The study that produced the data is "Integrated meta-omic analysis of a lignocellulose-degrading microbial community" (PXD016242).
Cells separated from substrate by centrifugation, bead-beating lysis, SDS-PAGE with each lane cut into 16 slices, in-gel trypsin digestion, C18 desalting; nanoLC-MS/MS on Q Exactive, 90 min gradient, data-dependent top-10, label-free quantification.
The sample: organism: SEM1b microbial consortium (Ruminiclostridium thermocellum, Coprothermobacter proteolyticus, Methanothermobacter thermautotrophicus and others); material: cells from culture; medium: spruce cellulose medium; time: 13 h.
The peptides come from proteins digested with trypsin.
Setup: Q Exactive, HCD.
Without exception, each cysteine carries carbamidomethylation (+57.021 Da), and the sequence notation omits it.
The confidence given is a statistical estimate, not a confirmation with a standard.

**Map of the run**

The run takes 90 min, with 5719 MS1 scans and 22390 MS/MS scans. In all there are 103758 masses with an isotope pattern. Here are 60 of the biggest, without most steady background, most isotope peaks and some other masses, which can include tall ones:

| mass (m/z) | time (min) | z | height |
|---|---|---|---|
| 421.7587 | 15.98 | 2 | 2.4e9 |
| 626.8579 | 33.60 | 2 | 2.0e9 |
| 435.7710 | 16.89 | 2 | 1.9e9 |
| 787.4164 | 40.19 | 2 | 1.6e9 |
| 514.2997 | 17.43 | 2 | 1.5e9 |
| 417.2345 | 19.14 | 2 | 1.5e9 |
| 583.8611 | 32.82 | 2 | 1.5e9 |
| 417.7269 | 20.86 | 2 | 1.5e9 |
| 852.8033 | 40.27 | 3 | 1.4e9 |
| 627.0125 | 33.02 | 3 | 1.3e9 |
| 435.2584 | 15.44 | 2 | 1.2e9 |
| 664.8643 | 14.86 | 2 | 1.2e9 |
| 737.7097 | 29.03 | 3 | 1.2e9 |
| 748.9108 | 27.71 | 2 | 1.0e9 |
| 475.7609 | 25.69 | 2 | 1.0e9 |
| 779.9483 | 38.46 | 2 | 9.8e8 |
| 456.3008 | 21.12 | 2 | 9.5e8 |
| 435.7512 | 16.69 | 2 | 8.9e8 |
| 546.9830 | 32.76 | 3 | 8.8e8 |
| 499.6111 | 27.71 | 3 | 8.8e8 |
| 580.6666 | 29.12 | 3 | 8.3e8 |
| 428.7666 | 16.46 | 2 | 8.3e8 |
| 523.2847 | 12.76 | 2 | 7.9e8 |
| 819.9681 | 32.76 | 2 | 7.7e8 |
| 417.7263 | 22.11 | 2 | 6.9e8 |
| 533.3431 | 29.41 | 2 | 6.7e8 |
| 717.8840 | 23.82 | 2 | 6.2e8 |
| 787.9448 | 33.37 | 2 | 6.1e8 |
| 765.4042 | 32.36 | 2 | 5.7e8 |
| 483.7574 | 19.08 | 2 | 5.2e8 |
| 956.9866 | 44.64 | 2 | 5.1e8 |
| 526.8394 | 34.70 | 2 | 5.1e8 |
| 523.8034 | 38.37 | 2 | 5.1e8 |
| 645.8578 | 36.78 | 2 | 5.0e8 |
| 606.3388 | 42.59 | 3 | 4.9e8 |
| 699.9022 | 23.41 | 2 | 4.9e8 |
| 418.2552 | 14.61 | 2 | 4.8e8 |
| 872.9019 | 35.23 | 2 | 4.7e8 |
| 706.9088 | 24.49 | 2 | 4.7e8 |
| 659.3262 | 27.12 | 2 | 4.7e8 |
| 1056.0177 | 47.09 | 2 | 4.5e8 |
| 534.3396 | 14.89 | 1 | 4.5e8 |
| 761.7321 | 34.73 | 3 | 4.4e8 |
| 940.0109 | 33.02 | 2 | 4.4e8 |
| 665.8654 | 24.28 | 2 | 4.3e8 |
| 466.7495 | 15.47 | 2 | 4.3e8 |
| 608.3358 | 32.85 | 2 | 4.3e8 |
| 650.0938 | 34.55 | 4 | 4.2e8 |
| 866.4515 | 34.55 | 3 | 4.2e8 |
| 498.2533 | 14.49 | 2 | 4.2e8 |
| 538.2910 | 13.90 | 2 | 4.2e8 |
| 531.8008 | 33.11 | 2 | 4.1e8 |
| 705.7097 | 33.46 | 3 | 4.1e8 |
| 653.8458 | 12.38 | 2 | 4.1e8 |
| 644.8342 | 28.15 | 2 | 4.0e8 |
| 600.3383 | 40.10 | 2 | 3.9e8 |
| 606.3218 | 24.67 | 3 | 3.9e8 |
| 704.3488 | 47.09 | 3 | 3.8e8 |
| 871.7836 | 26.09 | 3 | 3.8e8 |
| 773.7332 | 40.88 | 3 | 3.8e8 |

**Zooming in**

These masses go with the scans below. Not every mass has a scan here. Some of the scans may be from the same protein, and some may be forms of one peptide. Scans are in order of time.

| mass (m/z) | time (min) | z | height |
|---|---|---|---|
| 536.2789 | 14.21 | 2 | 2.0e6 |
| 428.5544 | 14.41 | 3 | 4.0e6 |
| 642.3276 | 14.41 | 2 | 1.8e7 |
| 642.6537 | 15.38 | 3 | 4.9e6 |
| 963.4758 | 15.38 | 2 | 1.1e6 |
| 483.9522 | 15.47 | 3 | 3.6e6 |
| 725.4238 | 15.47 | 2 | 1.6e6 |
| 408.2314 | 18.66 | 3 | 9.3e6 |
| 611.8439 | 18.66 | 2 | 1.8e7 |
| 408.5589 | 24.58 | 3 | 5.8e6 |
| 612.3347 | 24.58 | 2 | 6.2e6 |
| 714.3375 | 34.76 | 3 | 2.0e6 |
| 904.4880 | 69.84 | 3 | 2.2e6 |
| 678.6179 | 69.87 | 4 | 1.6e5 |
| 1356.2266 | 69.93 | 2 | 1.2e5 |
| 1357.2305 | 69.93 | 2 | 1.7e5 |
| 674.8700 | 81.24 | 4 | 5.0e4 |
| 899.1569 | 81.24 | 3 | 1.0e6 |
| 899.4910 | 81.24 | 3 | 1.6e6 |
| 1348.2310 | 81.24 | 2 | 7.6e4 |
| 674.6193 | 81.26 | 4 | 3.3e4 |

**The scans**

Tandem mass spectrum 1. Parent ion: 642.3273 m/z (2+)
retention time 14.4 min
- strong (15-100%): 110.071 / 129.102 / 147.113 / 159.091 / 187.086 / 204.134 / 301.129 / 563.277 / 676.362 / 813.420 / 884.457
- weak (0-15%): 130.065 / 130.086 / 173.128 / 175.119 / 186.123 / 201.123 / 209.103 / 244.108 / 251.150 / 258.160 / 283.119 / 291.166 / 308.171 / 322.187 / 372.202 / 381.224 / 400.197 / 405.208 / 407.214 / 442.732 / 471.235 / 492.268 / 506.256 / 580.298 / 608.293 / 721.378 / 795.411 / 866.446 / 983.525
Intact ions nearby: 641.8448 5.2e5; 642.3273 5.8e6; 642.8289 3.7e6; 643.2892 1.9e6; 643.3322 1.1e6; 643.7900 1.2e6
Marked peaks: 147.11 y1 +K | 204.13 y2 +G | 291.17 y3 +S | 405.21 y4 +N | 506.26 y5 +T | 563.28 y6 +G | 676.36 y7 +L | 813.42 y8 +H | 407.21 y8++ | 884.46 y9 +A | 442.73 y9++ | 983.53 y10 +V | 492.27 y10++ | 301.13 b3 +GGW | 400.20 b4 +V | 471.24 b5 +A | 608.29 b6 +H | 721.38 b7 +L | 129.10 y1-H2O | 130.09 y1-NH3 | 186.12 y2-H2O | 795.41 y8-H2O | 866.45 y9-H2O | 283.12 b3-H2O | 372.20 a4 | 580.30 a6 | 209.10 internal AH | 244.11 internal GW | 251.15 internal HL | 308.17 internal VAH | 322.19 internal AHL | 110.07 immonium H | 159.09 immonium W
Top hit: GGWVAHLGTNSGK (prob. 99%)
Source protein: Probable butyrate kinase (buk, B5Y8N2, Coprothermobacter proteolyticus)

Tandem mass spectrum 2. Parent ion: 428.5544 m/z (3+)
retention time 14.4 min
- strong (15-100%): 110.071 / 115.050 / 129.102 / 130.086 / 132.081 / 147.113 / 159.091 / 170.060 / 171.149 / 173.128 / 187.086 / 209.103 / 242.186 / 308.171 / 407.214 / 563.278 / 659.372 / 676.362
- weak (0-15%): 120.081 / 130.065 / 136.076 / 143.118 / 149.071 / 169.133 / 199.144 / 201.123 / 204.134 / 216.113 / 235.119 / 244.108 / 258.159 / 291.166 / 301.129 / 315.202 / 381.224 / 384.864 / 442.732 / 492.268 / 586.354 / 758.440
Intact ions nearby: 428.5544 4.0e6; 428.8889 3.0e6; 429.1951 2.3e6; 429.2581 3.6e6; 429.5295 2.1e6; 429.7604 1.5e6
The same neutral mass as scan 1, in a different charge state and at about the same time. Recurring here: that scan's y1, y2, y3, y6, y7, y8++, y9++ and y10++.
Marked peaks: 147.11 y1 +K | 204.13 y2 +G | 291.17 y3 +S | 563.28 y6 +GTN | 676.36 y7 +L | 407.21 y8++ +H | 442.73 y9++ +A | 492.27 y10++ +V | 115.05 b2 +GG | 301.13 b3 +W | 129.10 y1-H2O | 130.09 y1-NH3 | 308.17 internal VAH | 110.07 immonium H | 159.09 immonium W
Top hit: GGWVAHLGTNSGK (prob. 99%)
Source protein: Probable butyrate kinase (buk, B5Y8N2, Coprothermobacter proteolyticus)

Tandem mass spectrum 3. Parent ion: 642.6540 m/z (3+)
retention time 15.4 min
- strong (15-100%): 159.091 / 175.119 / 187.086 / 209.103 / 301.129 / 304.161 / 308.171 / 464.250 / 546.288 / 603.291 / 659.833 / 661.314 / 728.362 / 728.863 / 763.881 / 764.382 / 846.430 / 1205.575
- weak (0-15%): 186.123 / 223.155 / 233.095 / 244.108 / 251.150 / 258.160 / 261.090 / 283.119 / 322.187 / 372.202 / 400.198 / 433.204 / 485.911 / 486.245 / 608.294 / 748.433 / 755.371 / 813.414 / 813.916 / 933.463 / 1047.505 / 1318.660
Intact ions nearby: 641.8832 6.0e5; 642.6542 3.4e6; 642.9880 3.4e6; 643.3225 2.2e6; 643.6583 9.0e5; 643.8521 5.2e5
Compared with scan 2, this peptide measures about 642.30 Da heavier. The peaks in common include that scan's b3. Shifted by that mass, divided by the ion's charge: that scan's y2 to 846.43 (y7 here), y3 to 933.46 (y8 here), y6 to 1205.58 (y11 here), y7 to 1318.66 (y12 here), y8++ to 728.36 (y13++ here).
Marked peaks: 175.12 y1 +R | 304.16 y2 +E | 433.20 y3 +E | 546.29 y4 +L | 661.31 y5 +D | 846.43 y7 +GK | 933.46 y8 +S | 1047.51 y9 +N | 1205.58 y11 +GT | 603.29 y11++ | 1318.66 y12 +L | 659.83 y12++ | 728.36 y13++ +H | 763.88 y14++ +A | 813.41 y15++ +V | 301.13 b3 +GGW | 400.20 b4 +V | 608.29 b6 +AH | 755.37 y14-NH3++ | 283.12 b3-H2O | 372.20 a4 | 186.12 internal GK | 209.10 internal AH | 223.16 internal HL-CO | 244.11 internal GW | 251.15 internal HL | 308.17 internal VAH | 322.19 internal AHL | 159.09 immonium W | 728.86 y13++ isotope | 764.38 y14++ isotope | 813.92 y15++ isotope
Top hit: GGWVAHLGTNSGKDLEER (prob. 99%)
Source protein: Probable butyrate kinase (buk, B5Y8N2, Coprothermobacter proteolyticus)

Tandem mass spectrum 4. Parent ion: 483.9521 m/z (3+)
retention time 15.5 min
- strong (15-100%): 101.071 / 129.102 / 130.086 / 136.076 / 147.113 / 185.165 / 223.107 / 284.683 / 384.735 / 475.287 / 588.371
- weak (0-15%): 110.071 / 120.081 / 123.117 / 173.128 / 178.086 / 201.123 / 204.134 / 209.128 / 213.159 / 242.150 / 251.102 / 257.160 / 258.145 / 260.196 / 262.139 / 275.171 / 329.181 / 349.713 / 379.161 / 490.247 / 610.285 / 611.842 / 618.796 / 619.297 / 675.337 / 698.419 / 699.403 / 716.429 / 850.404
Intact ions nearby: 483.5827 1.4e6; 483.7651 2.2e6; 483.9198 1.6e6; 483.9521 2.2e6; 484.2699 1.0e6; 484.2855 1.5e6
Marked peaks: 147.11 y1 +K | 260.20 y2 +L | 611.84 y11++ | 129.10 y1-H2O | 130.09 y1-NH3 | 110.07 immonium H
Top hit: VKNGDEHAILILK (prob. 90%)
Source protein: Probable butyrate kinase (buk, B5Y8N2, Coprothermobacter proteolyticus)

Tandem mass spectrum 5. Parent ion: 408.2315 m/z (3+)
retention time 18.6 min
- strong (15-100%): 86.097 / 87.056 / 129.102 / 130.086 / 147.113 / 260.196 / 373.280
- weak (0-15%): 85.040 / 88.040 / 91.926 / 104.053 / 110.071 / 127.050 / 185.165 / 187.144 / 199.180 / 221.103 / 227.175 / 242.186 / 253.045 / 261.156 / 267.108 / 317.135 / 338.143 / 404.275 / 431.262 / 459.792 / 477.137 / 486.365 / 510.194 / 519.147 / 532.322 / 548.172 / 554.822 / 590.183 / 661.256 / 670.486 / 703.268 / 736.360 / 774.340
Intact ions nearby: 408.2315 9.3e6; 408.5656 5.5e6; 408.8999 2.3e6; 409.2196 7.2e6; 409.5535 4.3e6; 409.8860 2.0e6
Marked peaks: 147.11 y1 +K | 260.20 y2 +L | 373.28 y3 +I | 187.14 y3++ | 486.37 y4 +L | 670.49 y6 +AI | 404.28 y7++ +H | 554.82 y10++ +GDE | 129.10 y1-H2O | 130.09 y1-NH3 | 242.19 y2-H2O | 459.79 y8-H2O++ | 87.06 a1 | 199.18 internal IL-CO | 227.18 internal IL | 267.11 internal EH | 338.14 internal EHA | 86.10 immonium L/I | 88.04 immonium D | 110.07 immonium H
Top hit: NGDEHAILILK (prob. 99%)
Source protein: Probable butyrate kinase (buk, B5Y8N2, Coprothermobacter proteolyticus)

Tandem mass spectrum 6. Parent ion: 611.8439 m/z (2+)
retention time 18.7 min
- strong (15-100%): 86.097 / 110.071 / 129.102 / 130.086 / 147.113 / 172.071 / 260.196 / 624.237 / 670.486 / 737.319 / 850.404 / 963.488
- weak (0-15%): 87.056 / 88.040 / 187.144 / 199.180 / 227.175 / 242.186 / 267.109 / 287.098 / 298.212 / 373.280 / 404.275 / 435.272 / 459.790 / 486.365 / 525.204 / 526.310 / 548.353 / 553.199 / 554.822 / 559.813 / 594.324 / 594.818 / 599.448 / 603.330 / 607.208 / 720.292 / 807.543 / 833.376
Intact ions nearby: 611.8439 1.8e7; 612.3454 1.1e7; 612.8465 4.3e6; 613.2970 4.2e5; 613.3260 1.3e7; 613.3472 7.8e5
The same neutral mass as scan 5, at another charge and at about the same time. Shared peaks include scan 5's y1, y2, y3, y4, y6, y7++ and y10++.
Marked peaks: 147.11 y1 +K | 260.20 y2 +L | 373.28 y3 +I | 486.37 y4 +L | 599.45 y5 +I | 670.49 y6 +A | 807.54 y7 +H | 404.28 y7++ | 526.31 y9++ +DE | 554.82 y10++ +G | 172.07 b2 +NG | 287.10 b3 +D | 553.20 b5 +EH | 624.24 b6 +A | 737.32 b7 +I | 850.40 b8 +L | 963.49 b9 +I | 129.10 y1-H2O | 130.09 y1-NH3 | 242.19 y2-H2O | 459.79 y8-H2O++ | 607.21 b6-NH3 | 720.29 b7-NH3 | 833.38 b8-NH3 | 87.06 a1 | 525.20 a5 | 603.33 parent-NH3++ | 199.18 internal IL-CO | 227.18 internal IL | 267.11 internal EH | 298.21 internal AIL | 435.27 internal HAIL | 86.10 immonium L/I | 88.04 immonium D | 110.07 immonium H
Top hit: NGDEHAILILK (prob. 99%)
Source protein: Probable butyrate kinase (buk, B5Y8N2, Coprothermobacter proteolyticus)

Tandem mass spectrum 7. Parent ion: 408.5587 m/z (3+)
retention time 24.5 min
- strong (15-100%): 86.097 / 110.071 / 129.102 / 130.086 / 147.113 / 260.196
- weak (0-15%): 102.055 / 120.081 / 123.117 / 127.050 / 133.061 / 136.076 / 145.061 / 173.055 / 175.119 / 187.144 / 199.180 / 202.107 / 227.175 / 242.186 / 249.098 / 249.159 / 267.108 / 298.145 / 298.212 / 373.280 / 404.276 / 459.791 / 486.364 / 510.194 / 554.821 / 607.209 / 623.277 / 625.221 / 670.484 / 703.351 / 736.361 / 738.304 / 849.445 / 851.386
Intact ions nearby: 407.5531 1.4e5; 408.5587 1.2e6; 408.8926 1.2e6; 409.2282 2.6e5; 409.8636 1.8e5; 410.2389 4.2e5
Compared with scan 6, the neutral mass is about 0.98 Da heavier. The peaks in common include scan 6's y1, y2, y3, y4, y6, y7++ and y10++. Shifted by that mass: scan 6's b2 to 173.06, b6 to 625.22, b7 to 738.30, b8 to 851.39.
Marked peaks: 147.11 y1 +K | 260.20 y2 +L | 373.28 y3 +I | 187.14 y3++ | 486.36 y4 +L | 670.48 y6 +AI | 404.28 y7++ +H | 554.82 y10++ +GDE | 173.06 b2 +N[Deamidated]G | 625.22 b6 | 738.30 b7 +I | 851.39 b8 +L | 129.10 y1-H2O | 130.09 y1-NH3 | 242.19 y2-H2O | 459.79 y8-H2O++ | 607.21 b6-H2O | 145.06 a2 | 199.18 internal IL-CO | 227.18 internal IL | 249.10 internal EH-H2O | 267.11 internal EH | 298.21 internal AIL | 86.10 immonium L/I | 102.06 immonium E | 110.07 immonium H
Top hit: N[Deamidated]GDEHAILILK (prob. 99%)
Source protein: Probable butyrate kinase (buk, B5Y8N2, Coprothermobacter proteolyticus)

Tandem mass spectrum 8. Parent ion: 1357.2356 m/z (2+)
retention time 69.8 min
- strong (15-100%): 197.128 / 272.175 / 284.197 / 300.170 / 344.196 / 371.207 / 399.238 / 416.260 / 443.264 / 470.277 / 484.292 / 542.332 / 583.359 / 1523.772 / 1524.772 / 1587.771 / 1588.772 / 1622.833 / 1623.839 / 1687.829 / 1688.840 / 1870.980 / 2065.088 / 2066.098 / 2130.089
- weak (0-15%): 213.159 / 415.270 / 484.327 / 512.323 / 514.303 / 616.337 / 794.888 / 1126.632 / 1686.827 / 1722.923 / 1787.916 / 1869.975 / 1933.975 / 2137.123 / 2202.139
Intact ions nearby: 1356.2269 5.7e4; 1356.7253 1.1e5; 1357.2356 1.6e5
Marked peaks: 416.26 y4 | 616.34 y6 +AE | 1587.77 y15 | 1686.83 y16 +V | 213.16 b2 +VL | 399.24 b3 +W | 512.32 b4 +I | 583.36 b5 +A | 1523.77 y15-CH4SO | 1622.83 y16-CH4SO | 2065.09 y20-CH4SO | 484.33 a4 | 1524.77 y15-CH4SO isotope | 1588.77 y15 isotope | 1623.84 y16-CH4SO isotope | 1687.83 y16 isotope | 1688.84 y16 2nd isotope | 2066.10 y20-CH4SO isotope
Top hit: VLWIAPVFVVPGEDEM[Oxidation]LALAEGALR at M+2 (prob. 85%)
Source protein: Probable butyrate kinase (buk, B5Y8N2, Coprothermobacter proteolyticus)

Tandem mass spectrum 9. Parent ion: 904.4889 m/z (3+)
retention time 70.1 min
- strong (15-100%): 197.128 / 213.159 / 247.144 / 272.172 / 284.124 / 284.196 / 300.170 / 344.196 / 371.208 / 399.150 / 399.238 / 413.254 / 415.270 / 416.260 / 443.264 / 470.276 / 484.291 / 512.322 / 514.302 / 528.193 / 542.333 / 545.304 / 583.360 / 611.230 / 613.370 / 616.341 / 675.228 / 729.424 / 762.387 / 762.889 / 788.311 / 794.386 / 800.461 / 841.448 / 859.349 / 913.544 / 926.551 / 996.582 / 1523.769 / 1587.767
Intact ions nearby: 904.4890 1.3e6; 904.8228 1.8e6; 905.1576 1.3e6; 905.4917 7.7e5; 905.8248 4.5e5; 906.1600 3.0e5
Marked peaks: 416.26 y4 | 545.30 y5 +E | 616.34 y6 +A | 729.42 y7 +L | 800.46 y8 +A | 913.54 y9 +L | 1587.77 y15 | 794.39 y15++ | 213.16 b2 +VL | 399.24 b3 +W | 512.32 b4 +I | 583.36 b5 +A | 926.55 b8 +PVF | 996.58 y10-CH4SO | 1523.77 y15-CH4SO | 762.39 y15-CH4SO++ | 197.13 internal PV | 247.14 internal VF | 284.12 internal PGE | 300.17 internal LW | 344.20 internal PVF | 371.21 internal WIA | 399.15 internal PGED | 413.25 internal LWI | 443.26 internal PVFV | 484.29 internal LWIA | 528.19 internal PGEDE | 542.33 internal PVFVV | 675.23 internal PGEDEM[Oxidation] | 762.89 y15-CH4SO++ isotope
Top hit: VLWIAPVFVVPGEDEM[Oxidation]LALAEGALR (prob. 99%)
Source protein: Probable butyrate kinase (buk, B5Y8N2, Coprothermobacter proteolyticus)

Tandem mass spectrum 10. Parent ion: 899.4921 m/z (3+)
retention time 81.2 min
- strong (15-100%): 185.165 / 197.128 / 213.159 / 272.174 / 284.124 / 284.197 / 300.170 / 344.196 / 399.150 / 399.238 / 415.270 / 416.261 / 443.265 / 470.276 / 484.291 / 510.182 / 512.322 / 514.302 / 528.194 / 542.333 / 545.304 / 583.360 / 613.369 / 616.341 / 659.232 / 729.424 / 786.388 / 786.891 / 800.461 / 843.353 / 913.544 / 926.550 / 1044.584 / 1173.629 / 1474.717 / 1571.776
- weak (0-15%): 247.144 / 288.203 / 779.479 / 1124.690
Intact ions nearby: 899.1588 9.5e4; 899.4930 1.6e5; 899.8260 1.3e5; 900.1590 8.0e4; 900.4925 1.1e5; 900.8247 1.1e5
Marked peaks: 288.20 y2 +LR | 416.26 y4 +GA | 545.30 y5 +E | 616.34 y6 +A | 729.42 y7 +L | 800.46 y8 +A | 913.54 y9 +L | 1044.58 y10 +M | 1173.63 y11 +E | 1474.72 y14 +GED | 1571.78 y15 +P | 786.39 y15++ | 213.16 b2 +VL | 399.24 b3 +W | 512.32 b4 +I | 583.36 b5 +A | 779.48 b7 +PV | 926.55 b8 +F | 1124.69 b10 +VV | 185.17 a2 | 197.13 internal PV | 247.14 internal VF | 272.17 internal LW-CO | 284.12 internal PGE | 300.17 internal LW | 344.20 internal PVF | 399.15 internal PGED | 443.27 internal PVFV | 484.29 internal LWIA | 528.19 internal PGEDE | 542.33 internal PVFVV | 659.23 internal PGEDEM | 786.89 y15++ isotope
Top hit: VLWIAPVFVVPGEDEMLALAEGALR at M+1 (prob. 99%)
Source protein: Probable butyrate kinase (buk, B5Y8N2, Coprothermobacter proteolyticus)

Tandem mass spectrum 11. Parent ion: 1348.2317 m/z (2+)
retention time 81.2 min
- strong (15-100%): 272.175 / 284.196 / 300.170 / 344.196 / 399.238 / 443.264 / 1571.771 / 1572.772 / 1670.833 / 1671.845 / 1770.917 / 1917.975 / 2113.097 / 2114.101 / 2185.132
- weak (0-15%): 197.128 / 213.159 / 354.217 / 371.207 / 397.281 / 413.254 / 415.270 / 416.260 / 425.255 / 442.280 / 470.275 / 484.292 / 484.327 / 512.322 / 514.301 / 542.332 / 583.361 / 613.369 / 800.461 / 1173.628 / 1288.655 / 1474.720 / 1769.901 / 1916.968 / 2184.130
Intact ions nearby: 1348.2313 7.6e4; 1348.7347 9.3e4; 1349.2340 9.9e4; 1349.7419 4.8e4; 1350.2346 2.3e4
Against scan 9, the neutral mass is about 16.00 Da lighter. Recurring here: that scan's b2, b3, b4, b5, y4 and y8. Moved by the same mass: that scan's y15 to 1571.77.
Marked peaks: 416.26 y4 | 800.46 y8 | 1173.63 y11 +EML | 1288.66 y12 +D | 1474.72 y14 +GE | 1571.77 y15 +P | 1670.83 y16 +V | 1769.90 y17 +V | 1916.97 y18 +F | 2113.10 y20 +PV | 2184.13 y21 +A | 213.16 b2 +VL | 399.24 b3 +W | 512.32 b4 +I | 583.36 b5 +A | 484.33 a4 | 344.20 internal PVF | 371.21 internal WIA | 413.25 internal LWI | 443.26 internal PVFV | 484.29 internal LWIA | 542.33 internal PVFVV | 1572.77 y15 isotope | 1671.85 y16 isotope | 1770.92 y17 isotope | 1917.98 y18 isotope | 2114.10 y20 isotope
Top hit: VLWIAPVFVVPGEDEMLALAEGALR (prob. 99%)
Source protein: Probable butyrate kinase (buk, B5Y8N2, Coprothermobacter proteolyticus)

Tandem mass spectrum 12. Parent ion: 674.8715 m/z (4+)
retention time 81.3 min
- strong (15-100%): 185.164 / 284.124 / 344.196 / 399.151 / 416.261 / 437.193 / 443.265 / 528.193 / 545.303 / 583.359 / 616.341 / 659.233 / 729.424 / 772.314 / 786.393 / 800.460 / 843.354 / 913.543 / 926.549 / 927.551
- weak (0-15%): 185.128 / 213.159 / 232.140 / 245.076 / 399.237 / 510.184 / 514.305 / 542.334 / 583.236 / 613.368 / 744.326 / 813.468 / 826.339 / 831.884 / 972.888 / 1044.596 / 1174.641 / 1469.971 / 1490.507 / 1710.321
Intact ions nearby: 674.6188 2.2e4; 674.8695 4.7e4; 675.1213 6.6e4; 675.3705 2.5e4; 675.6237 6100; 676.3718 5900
Marked peaks: 416.26 y4 | 545.30 y5 +E | 616.34 y6 +A | 729.42 y7 +L | 800.46 y8 +A | 913.54 y9 +L | 786.39 y15++ | 213.16 b2 +VL | 399.24 b3 +W | 583.36 b5 +IA | 926.55 b8 +PVF | 185.16 a2 | 185.13 internal IA | 245.08 internal ED | 284.12 internal PGE | 344.20 internal PVF | 399.15 internal PGED | 443.27 internal PVFV | 528.19 internal PGEDE | 542.33 internal PVFVV | 659.23 internal PGEDEM | 927.55 b8 isotope
Top hit: VLWIAPVFVVPGEDEMLALAEGALR at M+1 (prob. 99%)
Source protein: Probable butyrate kinase (buk, B5Y8N2, Coprothermobacter proteolyticus)

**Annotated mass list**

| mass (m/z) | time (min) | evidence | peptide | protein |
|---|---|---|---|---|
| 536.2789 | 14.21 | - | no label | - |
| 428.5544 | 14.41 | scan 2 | GGWVAHLGTNSGK | buk |
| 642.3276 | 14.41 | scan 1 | GGWVAHLGTNSGK | buk |
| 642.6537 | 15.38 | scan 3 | GGWVAHLGTNSGKDLEER | buk |
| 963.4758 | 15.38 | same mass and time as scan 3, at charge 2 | GGWVAHLGTNSGKDLEER | buk |
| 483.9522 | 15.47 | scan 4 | VKNGDEHAILILK | buk |
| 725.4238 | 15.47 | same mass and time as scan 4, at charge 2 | VKNGDEHAILILK | buk |
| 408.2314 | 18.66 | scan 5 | NGDEHAILILK | buk |
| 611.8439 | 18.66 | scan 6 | NGDEHAILILK | buk |
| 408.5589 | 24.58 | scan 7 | N[Deamidated]GDEHAILILK | buk |
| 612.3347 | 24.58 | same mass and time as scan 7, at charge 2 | N[Deamidated]GDEHAILILK | buk |
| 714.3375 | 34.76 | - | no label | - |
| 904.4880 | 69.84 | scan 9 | VLWIAPVFVVPGEDEM[Oxidation]LALAEGALR | buk |
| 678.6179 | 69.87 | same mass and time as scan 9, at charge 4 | VLWIAPVFVVPGEDEM[Oxidation]LALAEGALR | buk |
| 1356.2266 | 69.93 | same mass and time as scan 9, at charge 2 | VLWIAPVFVVPGEDEM[Oxidation]LALAEGALR | buk |
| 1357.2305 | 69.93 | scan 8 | VLWIAPVFVVPGEDEM[Oxidation]LALAEGALR at M+2 | buk |
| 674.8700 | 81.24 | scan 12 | VLWIAPVFVVPGEDEMLALAEGALR at M+1 | buk |
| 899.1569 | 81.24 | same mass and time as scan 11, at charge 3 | VLWIAPVFVVPGEDEMLALAEGALR | buk |
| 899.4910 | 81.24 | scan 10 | VLWIAPVFVVPGEDEMLALAEGALR at M+1 | buk |
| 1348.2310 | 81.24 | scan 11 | VLWIAPVFVVPGEDEMLALAEGALR | buk |
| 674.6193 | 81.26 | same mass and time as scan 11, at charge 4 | VLWIAPVFVVPGEDEMLALAEGALR | buk |

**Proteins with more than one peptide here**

- Scans 1, 2, 3, 4, 5, 6, 7, 8, 9, 10, 11 and 12: 5 peptides of Probable butyrate kinase (buk, B5Y8N2, Coprothermobacter proteolyticus). These scans cover residues 247-277 and 321-345 of its 356 residues.